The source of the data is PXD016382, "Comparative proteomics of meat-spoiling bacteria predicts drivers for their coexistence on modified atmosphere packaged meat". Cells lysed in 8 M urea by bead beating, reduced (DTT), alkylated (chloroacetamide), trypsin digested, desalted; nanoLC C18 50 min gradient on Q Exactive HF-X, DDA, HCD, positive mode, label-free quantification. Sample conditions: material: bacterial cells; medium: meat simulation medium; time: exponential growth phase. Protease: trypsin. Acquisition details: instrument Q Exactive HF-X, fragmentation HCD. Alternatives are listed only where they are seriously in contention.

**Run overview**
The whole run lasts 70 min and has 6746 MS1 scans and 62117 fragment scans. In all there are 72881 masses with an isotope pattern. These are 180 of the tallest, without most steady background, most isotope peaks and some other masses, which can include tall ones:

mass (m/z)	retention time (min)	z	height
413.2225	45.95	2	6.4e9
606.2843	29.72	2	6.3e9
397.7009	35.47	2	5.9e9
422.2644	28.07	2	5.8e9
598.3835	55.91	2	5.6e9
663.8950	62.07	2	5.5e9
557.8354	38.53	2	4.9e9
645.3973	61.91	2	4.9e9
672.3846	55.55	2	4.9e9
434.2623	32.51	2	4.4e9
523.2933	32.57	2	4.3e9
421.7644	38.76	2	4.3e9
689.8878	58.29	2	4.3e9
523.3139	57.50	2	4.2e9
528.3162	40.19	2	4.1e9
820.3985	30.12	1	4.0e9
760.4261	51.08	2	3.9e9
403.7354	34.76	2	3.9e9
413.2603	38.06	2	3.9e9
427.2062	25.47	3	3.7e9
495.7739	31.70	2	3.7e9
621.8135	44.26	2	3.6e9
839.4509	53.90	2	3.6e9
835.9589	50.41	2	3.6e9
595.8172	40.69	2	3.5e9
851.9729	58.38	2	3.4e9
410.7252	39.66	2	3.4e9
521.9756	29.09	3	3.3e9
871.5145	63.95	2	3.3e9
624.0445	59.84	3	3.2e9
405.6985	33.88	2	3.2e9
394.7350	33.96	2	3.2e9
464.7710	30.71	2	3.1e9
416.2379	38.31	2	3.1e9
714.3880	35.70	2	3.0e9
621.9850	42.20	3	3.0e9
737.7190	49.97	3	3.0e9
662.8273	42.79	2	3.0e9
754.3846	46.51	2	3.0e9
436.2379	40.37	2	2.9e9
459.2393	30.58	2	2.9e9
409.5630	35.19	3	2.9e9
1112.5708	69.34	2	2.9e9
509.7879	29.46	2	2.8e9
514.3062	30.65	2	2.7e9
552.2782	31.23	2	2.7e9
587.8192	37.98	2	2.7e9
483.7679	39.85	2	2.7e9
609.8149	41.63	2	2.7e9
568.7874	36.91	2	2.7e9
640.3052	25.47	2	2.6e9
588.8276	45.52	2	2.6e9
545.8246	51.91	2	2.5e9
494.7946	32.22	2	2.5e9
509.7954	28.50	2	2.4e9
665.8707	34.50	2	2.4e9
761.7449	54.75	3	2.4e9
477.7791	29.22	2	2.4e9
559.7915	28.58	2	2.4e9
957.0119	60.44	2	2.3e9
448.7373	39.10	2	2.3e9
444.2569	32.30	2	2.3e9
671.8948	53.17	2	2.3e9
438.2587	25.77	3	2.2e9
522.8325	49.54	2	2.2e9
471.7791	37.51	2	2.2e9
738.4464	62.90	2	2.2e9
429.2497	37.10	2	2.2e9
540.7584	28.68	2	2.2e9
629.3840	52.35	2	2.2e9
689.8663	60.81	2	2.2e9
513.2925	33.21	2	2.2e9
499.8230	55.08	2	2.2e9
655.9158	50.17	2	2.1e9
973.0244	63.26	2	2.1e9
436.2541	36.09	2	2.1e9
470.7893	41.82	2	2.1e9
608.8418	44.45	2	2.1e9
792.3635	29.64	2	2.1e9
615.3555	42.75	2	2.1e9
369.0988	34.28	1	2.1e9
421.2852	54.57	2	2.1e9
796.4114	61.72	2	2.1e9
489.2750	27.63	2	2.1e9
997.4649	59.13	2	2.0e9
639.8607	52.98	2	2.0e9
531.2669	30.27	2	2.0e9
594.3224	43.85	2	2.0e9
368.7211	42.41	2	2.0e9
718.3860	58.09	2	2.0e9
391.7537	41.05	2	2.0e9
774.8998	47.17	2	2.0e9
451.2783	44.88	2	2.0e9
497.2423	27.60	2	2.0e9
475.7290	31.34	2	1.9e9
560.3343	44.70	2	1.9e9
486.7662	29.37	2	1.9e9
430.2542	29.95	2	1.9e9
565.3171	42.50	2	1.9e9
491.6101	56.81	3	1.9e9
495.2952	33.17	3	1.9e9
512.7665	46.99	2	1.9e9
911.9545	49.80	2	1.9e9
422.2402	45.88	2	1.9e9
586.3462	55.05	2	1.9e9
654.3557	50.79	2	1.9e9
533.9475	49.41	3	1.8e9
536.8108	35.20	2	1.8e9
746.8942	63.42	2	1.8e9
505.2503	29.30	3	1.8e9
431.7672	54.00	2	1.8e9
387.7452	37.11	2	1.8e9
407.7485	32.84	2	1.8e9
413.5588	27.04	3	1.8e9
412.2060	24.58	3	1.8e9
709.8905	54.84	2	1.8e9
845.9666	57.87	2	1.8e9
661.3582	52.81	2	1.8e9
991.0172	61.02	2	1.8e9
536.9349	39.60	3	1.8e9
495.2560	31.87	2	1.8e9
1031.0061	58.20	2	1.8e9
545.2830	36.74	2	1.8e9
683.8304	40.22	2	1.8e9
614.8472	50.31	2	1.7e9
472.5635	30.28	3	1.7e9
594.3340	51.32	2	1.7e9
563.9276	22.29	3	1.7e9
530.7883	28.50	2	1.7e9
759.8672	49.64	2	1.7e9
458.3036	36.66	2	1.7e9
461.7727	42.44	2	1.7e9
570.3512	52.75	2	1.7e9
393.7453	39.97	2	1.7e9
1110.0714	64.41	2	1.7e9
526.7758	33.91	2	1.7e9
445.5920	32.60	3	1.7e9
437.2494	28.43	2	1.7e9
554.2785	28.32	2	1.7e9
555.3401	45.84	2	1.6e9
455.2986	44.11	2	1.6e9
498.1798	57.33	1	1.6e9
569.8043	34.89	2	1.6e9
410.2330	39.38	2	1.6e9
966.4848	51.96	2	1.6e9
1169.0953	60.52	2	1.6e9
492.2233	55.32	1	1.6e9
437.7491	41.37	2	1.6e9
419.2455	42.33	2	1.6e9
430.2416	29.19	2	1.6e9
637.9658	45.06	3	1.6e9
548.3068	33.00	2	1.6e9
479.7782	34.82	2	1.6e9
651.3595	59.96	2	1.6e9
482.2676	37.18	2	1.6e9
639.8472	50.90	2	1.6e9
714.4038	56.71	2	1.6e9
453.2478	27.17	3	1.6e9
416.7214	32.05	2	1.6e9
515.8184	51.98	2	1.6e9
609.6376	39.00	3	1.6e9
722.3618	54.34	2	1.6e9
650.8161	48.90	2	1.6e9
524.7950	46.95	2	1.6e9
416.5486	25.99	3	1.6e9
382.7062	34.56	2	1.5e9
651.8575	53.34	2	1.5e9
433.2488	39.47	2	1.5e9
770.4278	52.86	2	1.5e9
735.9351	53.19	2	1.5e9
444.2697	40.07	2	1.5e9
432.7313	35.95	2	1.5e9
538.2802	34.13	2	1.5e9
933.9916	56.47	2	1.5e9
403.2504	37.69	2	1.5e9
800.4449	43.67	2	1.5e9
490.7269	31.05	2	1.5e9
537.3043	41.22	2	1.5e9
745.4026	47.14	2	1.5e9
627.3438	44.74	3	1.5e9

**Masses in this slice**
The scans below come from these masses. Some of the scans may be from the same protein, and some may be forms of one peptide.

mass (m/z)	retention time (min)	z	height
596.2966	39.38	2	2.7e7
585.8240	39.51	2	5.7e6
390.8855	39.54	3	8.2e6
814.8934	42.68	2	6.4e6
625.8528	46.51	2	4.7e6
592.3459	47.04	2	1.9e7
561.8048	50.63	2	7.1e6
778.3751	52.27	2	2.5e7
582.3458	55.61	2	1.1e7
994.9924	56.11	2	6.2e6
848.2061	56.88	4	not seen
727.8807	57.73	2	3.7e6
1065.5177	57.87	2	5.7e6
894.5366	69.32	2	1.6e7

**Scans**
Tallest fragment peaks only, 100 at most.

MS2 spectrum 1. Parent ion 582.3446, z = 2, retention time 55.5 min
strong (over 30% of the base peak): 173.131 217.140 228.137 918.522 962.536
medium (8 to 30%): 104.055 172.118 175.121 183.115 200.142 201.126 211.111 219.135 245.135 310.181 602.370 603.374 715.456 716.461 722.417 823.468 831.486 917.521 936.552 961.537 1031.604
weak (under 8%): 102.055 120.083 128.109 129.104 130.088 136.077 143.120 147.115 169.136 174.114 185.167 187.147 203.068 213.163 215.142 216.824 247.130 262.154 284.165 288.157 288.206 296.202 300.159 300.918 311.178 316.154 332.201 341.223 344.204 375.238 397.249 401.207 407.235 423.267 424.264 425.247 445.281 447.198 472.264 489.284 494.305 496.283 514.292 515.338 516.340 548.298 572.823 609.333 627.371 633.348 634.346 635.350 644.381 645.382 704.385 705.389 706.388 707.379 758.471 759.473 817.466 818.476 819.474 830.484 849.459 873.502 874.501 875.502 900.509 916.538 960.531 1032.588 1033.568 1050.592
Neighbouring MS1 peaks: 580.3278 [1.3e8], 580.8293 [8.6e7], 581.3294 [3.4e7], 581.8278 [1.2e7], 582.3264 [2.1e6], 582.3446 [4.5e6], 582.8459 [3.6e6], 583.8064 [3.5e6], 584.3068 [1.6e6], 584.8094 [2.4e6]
Top candidate: LNLTLDALYK [0.99]
Source protein: 4-diphosphocytidyl-2-C-methyl-D-erythritol kinase (ispE, A0A2R8A3J9)
Fragment ions: {"147.115": "y1", "310.181": "y2", "423.267": "y3", "494.305": "y4", "609.333": "y5", "722.417": "y6", "823.468": "y7", "936.552": "y8", "1050.592": "y9", "228.137": "b2", "341.223": "b3", "129.104": "y1-H2O", "130.088": "y1-NH3", "705.389": "y6-NH3", "1032.588": "y9-H2O", "1033.568": "y9-NH3", "211.111": "b2-NH3", "424.264": "b4-H2O", "425.247": "b4-NH3", "200.142": "a2", "300.159": "internal-LDA", "401.207": "internal-TLDA", "136.077": "imm(Y)"}

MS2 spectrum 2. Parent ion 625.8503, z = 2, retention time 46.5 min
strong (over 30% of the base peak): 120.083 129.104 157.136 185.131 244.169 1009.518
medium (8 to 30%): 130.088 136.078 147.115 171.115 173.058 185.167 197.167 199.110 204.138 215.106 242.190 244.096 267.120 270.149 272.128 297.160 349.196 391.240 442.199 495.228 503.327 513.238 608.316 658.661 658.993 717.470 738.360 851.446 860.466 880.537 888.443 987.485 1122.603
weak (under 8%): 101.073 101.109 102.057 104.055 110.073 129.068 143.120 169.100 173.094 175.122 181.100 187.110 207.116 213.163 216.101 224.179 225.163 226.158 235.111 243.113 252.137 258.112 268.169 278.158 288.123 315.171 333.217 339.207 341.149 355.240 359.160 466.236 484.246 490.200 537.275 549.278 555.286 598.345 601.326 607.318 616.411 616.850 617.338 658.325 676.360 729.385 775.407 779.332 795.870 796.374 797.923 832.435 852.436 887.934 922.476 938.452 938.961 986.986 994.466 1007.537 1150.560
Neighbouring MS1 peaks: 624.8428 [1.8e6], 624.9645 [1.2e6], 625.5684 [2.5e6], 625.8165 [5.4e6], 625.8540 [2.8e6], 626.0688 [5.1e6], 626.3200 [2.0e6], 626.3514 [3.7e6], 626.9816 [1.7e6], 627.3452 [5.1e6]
Top candidate: KISAIMTDFPK [0.50]; or KLSAIMTDFPK [0.50]
These differ only by I and L, which have the same mass.
Source protein: Glycerophosphodiester phosphodiesterase (MX635_10750, A0AAW8RAT2)
Fragment ions for the leading candidate: {"147.115": "y1", "244.169": "y2", "391.240": "y3", "607.318": "y5", "738.360": "y6", "851.446": "y7", "922.476": "y8", "1009.518": "y9", "1122.603": "y10", "242.190": "b2", "860.466": "b8", "1007.537": "b9", "129.104": "y1-H2O", "130.088": "y1-NH3", "226.158": "y2-H2O", "224.179": "b2-H2O", "225.163": "b2-NH3", "101.109": "a1", "616.850": "precursor-H2O 2+", "617.338": "precursor-NH3 2+", "104.055": "imm(M)", "120.083": "imm(F)"}

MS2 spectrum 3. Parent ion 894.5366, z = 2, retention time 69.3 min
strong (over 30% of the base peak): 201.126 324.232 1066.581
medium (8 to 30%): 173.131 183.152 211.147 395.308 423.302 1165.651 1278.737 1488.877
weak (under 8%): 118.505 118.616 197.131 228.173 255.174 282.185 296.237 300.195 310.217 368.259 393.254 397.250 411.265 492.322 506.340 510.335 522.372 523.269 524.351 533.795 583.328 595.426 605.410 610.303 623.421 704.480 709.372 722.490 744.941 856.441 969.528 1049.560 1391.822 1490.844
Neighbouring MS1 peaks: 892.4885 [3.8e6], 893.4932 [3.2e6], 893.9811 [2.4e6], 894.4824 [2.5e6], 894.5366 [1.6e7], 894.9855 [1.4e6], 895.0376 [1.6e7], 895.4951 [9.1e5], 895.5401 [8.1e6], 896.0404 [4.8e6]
Top candidate: SIVPLLVPLFVSSFNR [0.99]
Source protein: Energy-coupling factor transporter transmembrane protein EcfT (ecfT, A0A2R7ZTZ0)
Fragment ions: {"523.269": "y4", "610.303": "y5", "709.372": "y6", "856.441": "y7", "969.528": "y8", "1066.581": "y9", "533.795": "y9 2+", "1165.651": "y10", "583.328": "y10 2+", "1278.737": "y11", "1391.822": "y12", "1488.877": "y13", "744.941": "y13 2+", "201.126": "b2", "300.195": "b3", "397.250": "b4", "510.335": "b5", "623.421": "b6", "722.490": "b7", "1049.560": "y9-NH3", "282.185": "b3-H2O", "492.322": "b5-H2O", "605.410": "b6-H2O", "704.480": "b7-H2O", "173.131": "a2", "595.426": "a6", "183.152": "internal-PL-CO", "197.131": "internal-VP", "211.147": "internal-PL", "310.217": "internal-IVP", "324.232": "internal-PLL", "423.302": "internal-IVPL"}

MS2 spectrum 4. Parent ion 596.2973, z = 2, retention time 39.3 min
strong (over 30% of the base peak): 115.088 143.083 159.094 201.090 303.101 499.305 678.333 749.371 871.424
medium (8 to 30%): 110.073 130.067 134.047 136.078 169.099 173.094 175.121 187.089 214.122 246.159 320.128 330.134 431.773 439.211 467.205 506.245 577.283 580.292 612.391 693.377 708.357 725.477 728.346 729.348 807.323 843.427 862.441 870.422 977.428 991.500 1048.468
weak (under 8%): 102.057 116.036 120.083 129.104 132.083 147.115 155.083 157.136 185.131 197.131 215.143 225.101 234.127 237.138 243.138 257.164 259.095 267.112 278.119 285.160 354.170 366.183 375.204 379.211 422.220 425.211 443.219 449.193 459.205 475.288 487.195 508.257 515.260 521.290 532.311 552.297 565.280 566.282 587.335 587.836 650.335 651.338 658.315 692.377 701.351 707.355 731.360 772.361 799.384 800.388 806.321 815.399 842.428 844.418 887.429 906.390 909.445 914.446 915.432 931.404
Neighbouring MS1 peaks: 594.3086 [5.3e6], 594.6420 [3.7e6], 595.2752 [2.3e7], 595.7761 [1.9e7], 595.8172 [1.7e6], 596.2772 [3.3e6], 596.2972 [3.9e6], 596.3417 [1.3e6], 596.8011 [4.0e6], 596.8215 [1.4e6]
Top candidate: AEELATAMEAR [0.99]
Source protein: Energy-coupling factor transporter transmembrane protein EcfT (ecfT, A0A2R7ZTZ0)
Fragment ions: {"175.121": "y1", "246.159": "y2", "375.204": "y3", "506.245": "y4", "577.283": "y5", "678.333": "y6", "749.371": "y7", "991.500": "y9", "201.090": "b2", "330.134": "b3", "443.219": "b4", "731.360": "y7-H2O", "366.183": "y7-H2O 2+", "425.211": "b4-H2O", "173.094": "a2", "102.057": "imm(E)"}
Apparently also in the isolation window: AAAAVHEGYWD, charge 2, m/z 595.28; its peaks: y1 134.047, b2 143.083, b3 214.122, b4 285.160, y2 320.128, b6 521.290, b7 650.335, b8 707.355, y6 806.321, b9 870.422

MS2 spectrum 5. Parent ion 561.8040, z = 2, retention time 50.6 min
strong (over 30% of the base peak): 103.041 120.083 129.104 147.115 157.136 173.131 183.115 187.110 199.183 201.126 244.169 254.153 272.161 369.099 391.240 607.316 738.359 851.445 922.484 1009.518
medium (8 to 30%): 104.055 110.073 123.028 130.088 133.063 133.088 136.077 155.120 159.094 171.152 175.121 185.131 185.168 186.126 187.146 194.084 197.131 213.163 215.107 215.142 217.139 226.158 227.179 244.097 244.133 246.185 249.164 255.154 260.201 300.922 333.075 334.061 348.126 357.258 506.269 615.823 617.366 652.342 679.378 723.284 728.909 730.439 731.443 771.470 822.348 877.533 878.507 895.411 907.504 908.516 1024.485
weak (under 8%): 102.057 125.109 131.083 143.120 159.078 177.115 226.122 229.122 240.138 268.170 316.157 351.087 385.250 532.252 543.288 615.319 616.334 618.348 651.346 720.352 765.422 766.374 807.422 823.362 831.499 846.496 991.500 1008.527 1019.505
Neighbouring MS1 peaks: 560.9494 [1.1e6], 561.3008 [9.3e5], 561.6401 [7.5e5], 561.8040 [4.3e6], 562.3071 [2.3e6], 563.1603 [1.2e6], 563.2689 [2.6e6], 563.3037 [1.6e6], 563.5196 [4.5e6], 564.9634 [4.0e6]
Top candidate: ISAIMTDFPK [0.50]; or LSAIMTDFPK [0.50]
These differ only by I and L, which have the same mass.
Source protein: Glycerophosphodiester phosphodiesterase (MX635_10750, A0AAW8RAT2)
Fragment ions for the leading candidate: {"147.115": "y1", "244.169": "y2", "391.240": "y3", "506.269": "y4", "607.316": "y5", "738.359": "y6", "851.445": "y7", "922.484": "y8", "1009.518": "y9", "201.126": "b2", "385.250": "b4", "129.104": "y1-H2O", "130.088": "y1-NH3", "226.158": "y2-H2O", "720.352": "y6-H2O", "991.500": "y9-H2O", "183.115": "b2-H2O", "254.153": "b3-H2O", "173.131": "a2", "357.258": "a4", "131.083": "internal-SA-CO", "157.136": "internal-AI-CO", "159.078": "internal-SA", "185.131": "internal-AI", "348.126": "internal-MTD", "104.055": "imm(M)", "120.083": "imm(F)"}

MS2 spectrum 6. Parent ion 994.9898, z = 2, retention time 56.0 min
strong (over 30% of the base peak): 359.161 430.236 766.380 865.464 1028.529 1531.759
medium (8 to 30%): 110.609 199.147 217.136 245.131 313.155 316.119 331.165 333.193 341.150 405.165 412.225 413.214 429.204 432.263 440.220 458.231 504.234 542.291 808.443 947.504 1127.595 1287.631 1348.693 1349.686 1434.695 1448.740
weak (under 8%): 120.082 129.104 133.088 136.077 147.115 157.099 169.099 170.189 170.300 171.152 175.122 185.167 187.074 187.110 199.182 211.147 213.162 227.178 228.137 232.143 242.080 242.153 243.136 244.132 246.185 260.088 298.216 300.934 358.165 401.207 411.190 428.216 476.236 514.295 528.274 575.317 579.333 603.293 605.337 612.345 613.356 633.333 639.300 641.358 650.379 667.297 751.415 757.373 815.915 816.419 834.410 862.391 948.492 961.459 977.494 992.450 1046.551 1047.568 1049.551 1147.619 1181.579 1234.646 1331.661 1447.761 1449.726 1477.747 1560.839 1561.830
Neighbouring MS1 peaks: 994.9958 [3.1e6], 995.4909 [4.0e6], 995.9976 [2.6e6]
Top candidate: VGSDVPFC[+57.0215]VYGGTAFVTGR [0.99]
Source protein: 4-diphosphocytidyl-2-C-methyl-D-erythritol kinase (ispE, A0A2R8A3J9)
Fragment ions: {"175.122": "y1", "232.143": "y2", "333.193": "y3", "432.263": "y4", "579.333": "y5", "751.415": "y7", "808.443": "y8", "865.464": "y9", "1028.529": "y10", "1127.595": "y11", "1287.631": "y12", "1434.695": "y13", "1531.759": "y14", "766.380": "y14 2+", "815.915": "y15 2+", "157.099": "b2", "244.132": "b3", "359.161": "b4", "458.231": "b5", "862.391": "b8", "961.459": "b9", "757.373": "y14-H2O 2+", "341.150": "b4-H2O", "440.220": "b5-H2O", "129.104": "a2", "331.165": "a4", "430.236": "a5", "217.136": "internal-PF-CO", "245.131": "internal-PF", "405.165": "internal-PFC[+57.0215]", "504.234": "internal-VPFC[+57.0215]", "667.297": "internal-PFC[+57.0215]VY", "120.082": "imm(F)", "136.077": "imm(Y)", "816.419": "y15 2+ isotope"}

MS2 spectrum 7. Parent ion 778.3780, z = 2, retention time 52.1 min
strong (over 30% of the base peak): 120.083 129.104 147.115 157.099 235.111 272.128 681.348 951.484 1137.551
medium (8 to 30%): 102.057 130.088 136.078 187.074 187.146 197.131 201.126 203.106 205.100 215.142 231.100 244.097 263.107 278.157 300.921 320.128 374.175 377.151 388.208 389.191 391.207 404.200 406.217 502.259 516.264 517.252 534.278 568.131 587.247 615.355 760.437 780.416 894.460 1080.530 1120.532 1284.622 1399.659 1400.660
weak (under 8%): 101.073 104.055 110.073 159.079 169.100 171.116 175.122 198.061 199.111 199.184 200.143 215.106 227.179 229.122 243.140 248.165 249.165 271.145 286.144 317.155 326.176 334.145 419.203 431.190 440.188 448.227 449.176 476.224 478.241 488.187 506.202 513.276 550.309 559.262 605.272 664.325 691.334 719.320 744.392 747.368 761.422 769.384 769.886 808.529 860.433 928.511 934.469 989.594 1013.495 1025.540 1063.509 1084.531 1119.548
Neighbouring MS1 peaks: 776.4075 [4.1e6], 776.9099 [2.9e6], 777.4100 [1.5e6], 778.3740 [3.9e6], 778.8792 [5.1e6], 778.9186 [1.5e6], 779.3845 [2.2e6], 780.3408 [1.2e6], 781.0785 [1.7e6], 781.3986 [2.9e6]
Top candidate: GVDFGEGNVFQQMK [0.99]
Source protein: Energy-coupling factor transporter transmembrane protein EcfT (ecfT, A0A2R7ZTZ0)
Fragment ions: {"147.115": "y1", "278.157": "y2", "406.217": "y3", "534.278": "y4", "681.348": "y5", "780.416": "y6", "894.460": "y7", "951.484": "y8", "1080.530": "y9", "1137.551": "y10", "1284.622": "y11", "1399.659": "y12", "157.099": "b2", "272.128": "b3", "476.224": "b5", "130.088": "y1-NH3", "388.208": "y3-H2O", "389.191": "y3-NH3", "516.264": "y4-H2O", "517.252": "y4-NH3", "664.325": "y5-NH3", "1063.509": "y9-NH3", "1119.548": "y10-H2O", "1120.532": "y10-NH3", "129.104": "a2", "448.227": "a5", "159.079": "internal-GE-CO", "187.074": "internal-GE", "205.100": "internal-FG", "215.106": "internal-VD", "235.111": "internal-DF-CO", "244.097": "internal-GEG", "263.107": "internal-DF", "271.145": "internal-GNV", "320.128": "internal-DFG", "334.145": "internal-FGE", "404.200": "internal-FQQ", "449.176": "internal-DFGE", "101.073": "imm(Q)", "102.057": "imm(E)", "104.055": "imm(M)", "120.083": "imm(F)", "1400.660": "y12 isotope"}

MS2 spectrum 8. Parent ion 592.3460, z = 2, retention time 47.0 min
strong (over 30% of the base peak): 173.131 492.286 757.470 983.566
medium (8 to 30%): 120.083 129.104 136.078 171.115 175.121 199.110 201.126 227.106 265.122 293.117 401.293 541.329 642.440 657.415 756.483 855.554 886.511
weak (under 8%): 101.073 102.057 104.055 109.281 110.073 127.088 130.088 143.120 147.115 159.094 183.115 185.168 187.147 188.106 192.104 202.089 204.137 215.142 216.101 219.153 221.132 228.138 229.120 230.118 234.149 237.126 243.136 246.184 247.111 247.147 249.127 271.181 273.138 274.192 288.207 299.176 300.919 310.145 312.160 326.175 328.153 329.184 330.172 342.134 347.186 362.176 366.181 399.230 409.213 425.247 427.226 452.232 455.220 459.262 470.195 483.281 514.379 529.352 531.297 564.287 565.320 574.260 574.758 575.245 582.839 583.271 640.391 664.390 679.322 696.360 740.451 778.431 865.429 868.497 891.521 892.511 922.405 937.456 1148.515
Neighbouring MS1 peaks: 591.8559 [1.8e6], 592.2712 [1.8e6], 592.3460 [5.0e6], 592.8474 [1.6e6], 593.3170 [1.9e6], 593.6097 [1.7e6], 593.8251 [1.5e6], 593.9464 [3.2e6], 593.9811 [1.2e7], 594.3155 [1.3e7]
Top candidate: SLPEDQIIIR [0.99]
Source protein: 4-diphosphocytidyl-2-C-methyl-D-erythritol kinase (ispE, A0A2R8A3J9)
Fragment ions: {"175.121": "y1", "288.207": "y2", "401.293": "y3", "514.379": "y4", "642.440": "y5", "757.470": "y6", "886.511": "y7", "983.566": "y8", "492.286": "y8 2+", "201.126": "b2", "427.226": "b4", "271.181": "y2-NH3", "868.497": "y7-H2O", "483.281": "y8-H2O 2+", "183.115": "b2-H2O", "409.213": "b4-H2O", "173.131": "a2", "399.230": "a4", "199.110": "internal-PE-CO", "227.106": "internal-PE", "342.134": "internal-PED", "455.220": "internal-LPED", "470.195": "internal-PEDQ", "101.073": "imm(Q)", "102.057": "imm(E)"}

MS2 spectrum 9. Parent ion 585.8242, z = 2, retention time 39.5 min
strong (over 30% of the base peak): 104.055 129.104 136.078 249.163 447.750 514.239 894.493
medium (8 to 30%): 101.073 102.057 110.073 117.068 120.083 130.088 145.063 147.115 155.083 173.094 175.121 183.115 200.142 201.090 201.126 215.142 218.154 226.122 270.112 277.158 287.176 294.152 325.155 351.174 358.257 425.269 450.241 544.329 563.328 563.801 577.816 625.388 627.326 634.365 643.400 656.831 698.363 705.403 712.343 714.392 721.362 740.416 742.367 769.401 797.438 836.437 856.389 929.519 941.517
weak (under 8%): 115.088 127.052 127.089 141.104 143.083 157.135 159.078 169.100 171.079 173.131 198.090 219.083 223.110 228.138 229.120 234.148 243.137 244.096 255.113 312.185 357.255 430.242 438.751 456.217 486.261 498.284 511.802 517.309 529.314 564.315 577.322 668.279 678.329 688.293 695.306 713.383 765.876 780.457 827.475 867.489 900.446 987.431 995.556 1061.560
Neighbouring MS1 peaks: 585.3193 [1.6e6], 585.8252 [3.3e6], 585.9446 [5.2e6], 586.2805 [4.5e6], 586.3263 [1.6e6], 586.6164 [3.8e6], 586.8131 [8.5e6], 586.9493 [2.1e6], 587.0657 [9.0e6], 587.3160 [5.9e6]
Top candidate: YIPGDSIIHR [0.99]
Source protein: Energy-coupling factor transporter transmembrane protein EcfT (ecfT, A0A2R7ZTZ0)
Fragment ions: {"175.121": "y1", "312.185": "y2", "425.269": "y3", "625.388": "y5", "740.416": "y6", "797.438": "y7", "894.493": "y8", "447.750": "y8 2+", "277.158": "b2", "249.163": "a2", "270.112": "internal-PGD", "110.073": "imm(H)", "136.078": "imm(Y)"}
Apparently also in the isolation window: GSQDDKGPAMAALYGM[+15.9949]K, charge 3, m/z 585.95; its peaks: b2 145.063, y1 147.115, y2 294.152, y3 351.174, y4 514.239, y5 627.326, y6 698.363, y7 769.401, b9 856.389, y8 900.446, b10 987.431

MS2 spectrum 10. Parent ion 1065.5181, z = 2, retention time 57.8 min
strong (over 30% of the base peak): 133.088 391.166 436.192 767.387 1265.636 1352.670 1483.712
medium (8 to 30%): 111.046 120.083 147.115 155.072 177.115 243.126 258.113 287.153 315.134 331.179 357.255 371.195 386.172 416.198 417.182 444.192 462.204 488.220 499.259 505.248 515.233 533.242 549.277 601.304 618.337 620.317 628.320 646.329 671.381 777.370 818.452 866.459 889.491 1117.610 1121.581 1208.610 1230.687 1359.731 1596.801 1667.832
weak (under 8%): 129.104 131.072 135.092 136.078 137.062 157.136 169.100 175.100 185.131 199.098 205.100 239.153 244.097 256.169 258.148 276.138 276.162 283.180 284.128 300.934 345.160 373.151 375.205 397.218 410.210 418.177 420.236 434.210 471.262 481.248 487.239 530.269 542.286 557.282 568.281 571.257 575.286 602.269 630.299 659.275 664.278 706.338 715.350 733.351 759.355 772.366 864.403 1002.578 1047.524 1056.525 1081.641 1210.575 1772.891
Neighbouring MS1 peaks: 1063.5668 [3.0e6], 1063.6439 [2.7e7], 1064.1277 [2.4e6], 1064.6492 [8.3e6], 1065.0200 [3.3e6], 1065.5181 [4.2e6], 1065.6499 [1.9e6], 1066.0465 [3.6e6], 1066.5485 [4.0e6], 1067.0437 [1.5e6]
Top candidate: FGADAALMSGSGPTVFALC[+57.0215]EK isolated at M+1 [0.99]
Source protein: 4-diphosphocytidyl-2-C-methyl-D-erythritol kinase (ispE, A0A2R8A3J9)
Fragment ions: {"147.115": "y1", "276.162": "y2", "436.192": "y3", "549.277": "y4", "620.317": "y5", "767.387": "y6", "866.459": "y7", "1121.581": "y10", "1208.610": "y11", "1265.636": "y12", "1352.670": "y13", "1483.712": "y14", "1596.801": "y15", "1667.832": "y16", "205.100": "b2", "276.138": "b3", "391.166": "b4", "462.204": "b5", "533.242": "b6", "646.329": "b7", "777.370": "b8", "864.403": "b9", "129.104": "y1-H2O", "258.148": "y2-H2O", "418.177": "y3-H2O", "1047.524": "y9-NH3", "733.351": "y14-H2O 2+", "444.192": "b5-H2O", "515.233": "b6-H2O", "628.320": "b7-H2O", "759.355": "b8-H2O", "434.210": "a5", "505.248": "a6", "618.337": "a7", "157.136": "internal-AL-CO", "185.131": "internal-AL", "244.097": "internal-GAD", "256.169": "internal-AAL", "258.113": "internal-ADA", "315.134": "internal-GADA", "371.195": "internal-DAAL", "120.083": "imm(F)"}

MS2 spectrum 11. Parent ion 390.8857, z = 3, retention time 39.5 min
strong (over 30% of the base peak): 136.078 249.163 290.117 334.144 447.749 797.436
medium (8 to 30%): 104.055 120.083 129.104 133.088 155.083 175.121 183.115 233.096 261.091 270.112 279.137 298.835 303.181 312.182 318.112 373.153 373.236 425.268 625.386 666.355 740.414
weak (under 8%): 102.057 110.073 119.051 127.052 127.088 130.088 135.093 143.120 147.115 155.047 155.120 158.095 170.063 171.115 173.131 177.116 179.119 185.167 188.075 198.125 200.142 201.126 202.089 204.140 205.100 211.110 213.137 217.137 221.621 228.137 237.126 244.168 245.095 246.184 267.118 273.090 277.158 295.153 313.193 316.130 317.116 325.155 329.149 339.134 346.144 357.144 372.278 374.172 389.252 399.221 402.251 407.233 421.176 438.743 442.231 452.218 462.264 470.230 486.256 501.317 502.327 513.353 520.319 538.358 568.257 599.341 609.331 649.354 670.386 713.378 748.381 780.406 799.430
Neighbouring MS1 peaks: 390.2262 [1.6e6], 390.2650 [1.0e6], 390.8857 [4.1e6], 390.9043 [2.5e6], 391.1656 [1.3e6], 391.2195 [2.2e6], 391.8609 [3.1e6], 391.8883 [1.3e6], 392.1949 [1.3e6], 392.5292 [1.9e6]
The same neutral mass as scan 9, at another charge and at about the same time. Shared peaks include that scan's b2, y1, y2, y3, y5, y6, y7 and y8 2+.
Top candidate: YIPGDSIIHR [0.99]
Source protein: Energy-coupling factor transporter transmembrane protein EcfT (ecfT, A0A2R7ZTZ0)
Fragment ions: {"175.121": "y1", "312.182": "y2", "425.268": "y3", "213.137": "y3 2+", "538.358": "y4", "625.386": "y5", "313.193": "y5 2+", "740.414": "y6", "797.436": "y7", "399.221": "y7 2+", "447.749": "y8 2+", "298.835": "y8 3+", "277.158": "b2", "158.095": "y1-NH3", "295.153": "y2-NH3", "780.406": "y7-NH3", "438.743": "y8-H2O 2+", "249.163": "a2", "270.112": "internal-PGD", "357.144": "internal-PGDS", "470.230": "internal-PGDSI", "110.073": "imm(H)", "136.078": "imm(Y)"}
Apparently also in the isolation window: IKAELDVVGAR, charge 3, m/z 390.91; its peaks: y3 303.181, y4 402.251, y5 501.317, b6 670.386

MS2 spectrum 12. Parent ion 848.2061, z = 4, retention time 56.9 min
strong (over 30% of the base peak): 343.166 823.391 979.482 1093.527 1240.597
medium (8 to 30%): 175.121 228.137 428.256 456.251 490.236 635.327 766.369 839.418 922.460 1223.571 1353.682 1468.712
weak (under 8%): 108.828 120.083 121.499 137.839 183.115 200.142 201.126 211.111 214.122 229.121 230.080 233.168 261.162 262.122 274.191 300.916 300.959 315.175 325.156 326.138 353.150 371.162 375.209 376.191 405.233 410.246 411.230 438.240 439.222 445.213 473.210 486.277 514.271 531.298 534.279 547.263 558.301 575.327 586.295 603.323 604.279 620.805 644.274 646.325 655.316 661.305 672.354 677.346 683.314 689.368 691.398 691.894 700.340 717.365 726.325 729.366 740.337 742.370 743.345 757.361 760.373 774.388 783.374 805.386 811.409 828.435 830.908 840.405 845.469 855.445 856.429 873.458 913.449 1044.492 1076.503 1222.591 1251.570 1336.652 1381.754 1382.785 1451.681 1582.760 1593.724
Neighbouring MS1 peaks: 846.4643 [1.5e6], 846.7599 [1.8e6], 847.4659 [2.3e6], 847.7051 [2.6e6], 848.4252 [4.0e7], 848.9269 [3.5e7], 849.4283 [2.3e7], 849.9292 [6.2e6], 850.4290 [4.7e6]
Top candidate: unidentified

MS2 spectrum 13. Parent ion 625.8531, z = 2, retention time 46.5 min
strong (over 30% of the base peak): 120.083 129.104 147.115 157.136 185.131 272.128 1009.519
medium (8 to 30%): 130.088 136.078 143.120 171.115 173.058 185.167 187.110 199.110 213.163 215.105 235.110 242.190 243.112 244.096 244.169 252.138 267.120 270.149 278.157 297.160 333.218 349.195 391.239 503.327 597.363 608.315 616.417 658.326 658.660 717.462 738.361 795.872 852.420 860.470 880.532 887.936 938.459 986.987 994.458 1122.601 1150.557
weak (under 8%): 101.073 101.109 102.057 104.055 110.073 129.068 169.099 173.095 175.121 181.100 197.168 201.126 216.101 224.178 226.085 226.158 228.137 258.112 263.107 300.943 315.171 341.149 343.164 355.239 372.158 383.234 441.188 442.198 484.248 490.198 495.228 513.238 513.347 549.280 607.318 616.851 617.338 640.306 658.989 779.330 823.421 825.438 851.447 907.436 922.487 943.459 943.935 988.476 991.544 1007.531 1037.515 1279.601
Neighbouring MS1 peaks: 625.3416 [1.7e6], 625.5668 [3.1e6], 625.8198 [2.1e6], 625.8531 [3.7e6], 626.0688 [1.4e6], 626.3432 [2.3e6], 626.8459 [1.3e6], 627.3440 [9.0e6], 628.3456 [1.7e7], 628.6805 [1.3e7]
Top candidate: KISAIMTDFPK [0.50]; or KLSAIMTDFPK [0.50]
These differ only by I and L, which have the same mass.
Source protein: Glycerophosphodiester phosphodiesterase (MX635_10750, A0AAW8RAT2)
Fragment ions for the leading candidate: {"147.115": "y1", "244.169": "y2", "391.239": "y3", "607.318": "y5", "738.361": "y6", "851.447": "y7", "922.487": "y8", "1009.519": "y9", "1122.601": "y10", "242.190": "b2", "513.347": "b5", "860.470": "b8", "1007.531": "b9", "129.104": "y1-H2O", "130.088": "y1-NH3", "226.158": "y2-H2O", "224.178": "b2-H2O", "383.234": "b4-NH3", "101.109": "a1", "616.851": "precursor-H2O 2+", "617.338": "precursor-NH3 2+", "104.055": "imm(M)", "120.083": "imm(F)"}

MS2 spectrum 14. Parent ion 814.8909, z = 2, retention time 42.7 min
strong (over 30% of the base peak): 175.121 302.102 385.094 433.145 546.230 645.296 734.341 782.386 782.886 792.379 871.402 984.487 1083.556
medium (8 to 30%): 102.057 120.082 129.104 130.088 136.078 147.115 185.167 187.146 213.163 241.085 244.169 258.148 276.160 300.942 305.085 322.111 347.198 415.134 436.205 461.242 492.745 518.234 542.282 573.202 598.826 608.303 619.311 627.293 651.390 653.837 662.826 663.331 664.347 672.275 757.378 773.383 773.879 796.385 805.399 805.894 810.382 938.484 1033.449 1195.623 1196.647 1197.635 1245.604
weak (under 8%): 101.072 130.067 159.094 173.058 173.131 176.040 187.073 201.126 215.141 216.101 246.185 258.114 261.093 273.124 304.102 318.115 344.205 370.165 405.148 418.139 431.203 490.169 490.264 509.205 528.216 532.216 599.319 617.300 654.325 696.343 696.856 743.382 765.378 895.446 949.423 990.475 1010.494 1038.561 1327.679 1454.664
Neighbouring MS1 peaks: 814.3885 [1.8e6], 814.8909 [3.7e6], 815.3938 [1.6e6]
Top candidate: DGEMIVIHDETVDR [0.99]
Source protein: Glycerophosphodiester phosphodiesterase (MX635_10750, A0AAW8RAT2)
Fragment ions: {"175.121": "y1", "490.264": "y4", "619.311": "y5", "734.341": "y6", "871.402": "y7", "436.205": "y7 2+", "984.487": "y8", "492.745": "y8 2+", "1083.556": "y9", "542.282": "y9 2+", "1196.647": "y10", "598.826": "y10 2+", "1327.679": "y11", "664.347": "y11 2+", "757.378": "y13 2+", "173.058": "b2", "302.102": "b3", "433.145": "b4", "546.230": "b5", "645.296": "b6", "895.446": "b8", "1454.664": "b13", "273.124": "y2-NH3", "415.134": "b4-H2O", "528.216": "b5-H2O", "627.293": "b6-H2O", "405.148": "a4", "518.234": "a5", "617.300": "a6", "805.894": "precursor-H2O 2+", "173.131": "internal-TV-CO", "185.167": "internal-IV-CO", "187.073": "internal-GE", "201.126": "internal-TV", "213.163": "internal-IV", "261.093": "internal-EM", "318.115": "internal-GEM", "344.205": "internal-MIV", "431.203": "internal-GEMI", "102.057": "imm(E)"}

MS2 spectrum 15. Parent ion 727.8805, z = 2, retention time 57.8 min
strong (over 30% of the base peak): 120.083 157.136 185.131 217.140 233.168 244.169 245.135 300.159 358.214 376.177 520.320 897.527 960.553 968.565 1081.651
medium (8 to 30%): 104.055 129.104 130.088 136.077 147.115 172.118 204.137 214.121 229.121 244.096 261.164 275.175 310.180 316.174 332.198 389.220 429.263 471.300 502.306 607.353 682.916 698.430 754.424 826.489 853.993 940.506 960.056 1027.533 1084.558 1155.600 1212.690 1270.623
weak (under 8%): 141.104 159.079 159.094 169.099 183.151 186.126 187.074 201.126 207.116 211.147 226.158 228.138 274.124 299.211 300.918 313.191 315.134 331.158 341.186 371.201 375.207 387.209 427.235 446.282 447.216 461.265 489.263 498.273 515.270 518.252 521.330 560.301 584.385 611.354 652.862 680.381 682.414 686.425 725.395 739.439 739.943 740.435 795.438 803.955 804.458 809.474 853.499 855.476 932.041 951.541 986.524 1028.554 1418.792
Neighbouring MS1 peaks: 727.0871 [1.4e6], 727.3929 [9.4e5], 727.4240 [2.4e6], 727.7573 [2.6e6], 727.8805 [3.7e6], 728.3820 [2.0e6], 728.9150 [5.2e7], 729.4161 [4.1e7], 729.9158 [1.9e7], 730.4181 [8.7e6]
Top candidate: ALDAGSWFSPIYK [0.99]
Source protein: Glycerophosphodiester phosphodiesterase (MX635_10750, A0AAW8RAT2)
Fragment ions: {"147.115": "y1", "310.180": "y2", "520.320": "y4", "607.353": "y5", "754.424": "y6", "940.506": "y7", "1027.533": "y8", "1084.558": "y9", "1155.600": "y10", "1270.623": "y11", "185.131": "b2", "300.159": "b3", "371.201": "b4", "129.104": "y1-H2O", "130.088": "y1-NH3", "502.306": "y4-H2O", "157.136": "a2", "244.096": "internal-DAG", "120.083": "imm(F)", "136.077": "imm(Y)", "159.094": "imm(W)"}

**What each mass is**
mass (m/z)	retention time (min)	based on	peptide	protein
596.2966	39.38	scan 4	AEELATAMEAR	ecfT
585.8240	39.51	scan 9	YIPGDSIIHR	ecfT
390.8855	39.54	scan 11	YIPGDSIIHR	ecfT
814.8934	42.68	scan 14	DGEMIVIHDETVDR	Glycerophosphodiester phosphodiesterase (A0AAW8RAT2)
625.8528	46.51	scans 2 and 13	KISAIMTDFPK (I or L uncertain)	Glycerophosphodiester phosphodiesterase (A0AAW8RAT2)
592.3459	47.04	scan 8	SLPEDQIIIR	ispE
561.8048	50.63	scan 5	ISAIMTDFPK (I or L uncertain)	Glycerophosphodiester phosphodiesterase (A0AAW8RAT2)
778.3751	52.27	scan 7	GVDFGEGNVFQQMK	ecfT
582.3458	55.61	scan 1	LNLTLDALYK	ispE
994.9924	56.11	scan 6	VGSDVPFC[+57.0215]VYGGTAFVTGR	ispE
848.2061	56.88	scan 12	unknown	-
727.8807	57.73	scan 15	ALDAGSWFSPIYK	Glycerophosphodiester phosphodiesterase (A0AAW8RAT2)
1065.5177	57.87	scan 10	FGADAALMSGSGPTVFALC[+57.0215]EK isolated at M+1	ispE
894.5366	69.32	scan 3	SIVPLLVPLFVSSFNR	ecfT

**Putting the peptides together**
- Scans 1, 6, 8 and 10: 4 peptides of 4-diphosphocytidyl-2-C-methyl-D-erythritol kinase (ispE, A0A2R8A3J9). These scans cover residues 11-20, 45-54, 133-151 and 238-258 of its 283 residues.
- Scans 2, 5, 13, 14 and 15: 4 peptides of Glycerophosphodiester phosphodiesterase (MX635_10750, A0AAW8RAT2). These scans cover residues 43-56, 74-86 and 223-233 of its 243 residues.
- Scans 3, 4, 7, 9 and 11: 4 peptides of Energy-coupling factor transporter transmembrane protein EcfT (ecfT, A0A2R7ZTZ0). These scans cover residues 10-19 and 186-226 of its 265 residues.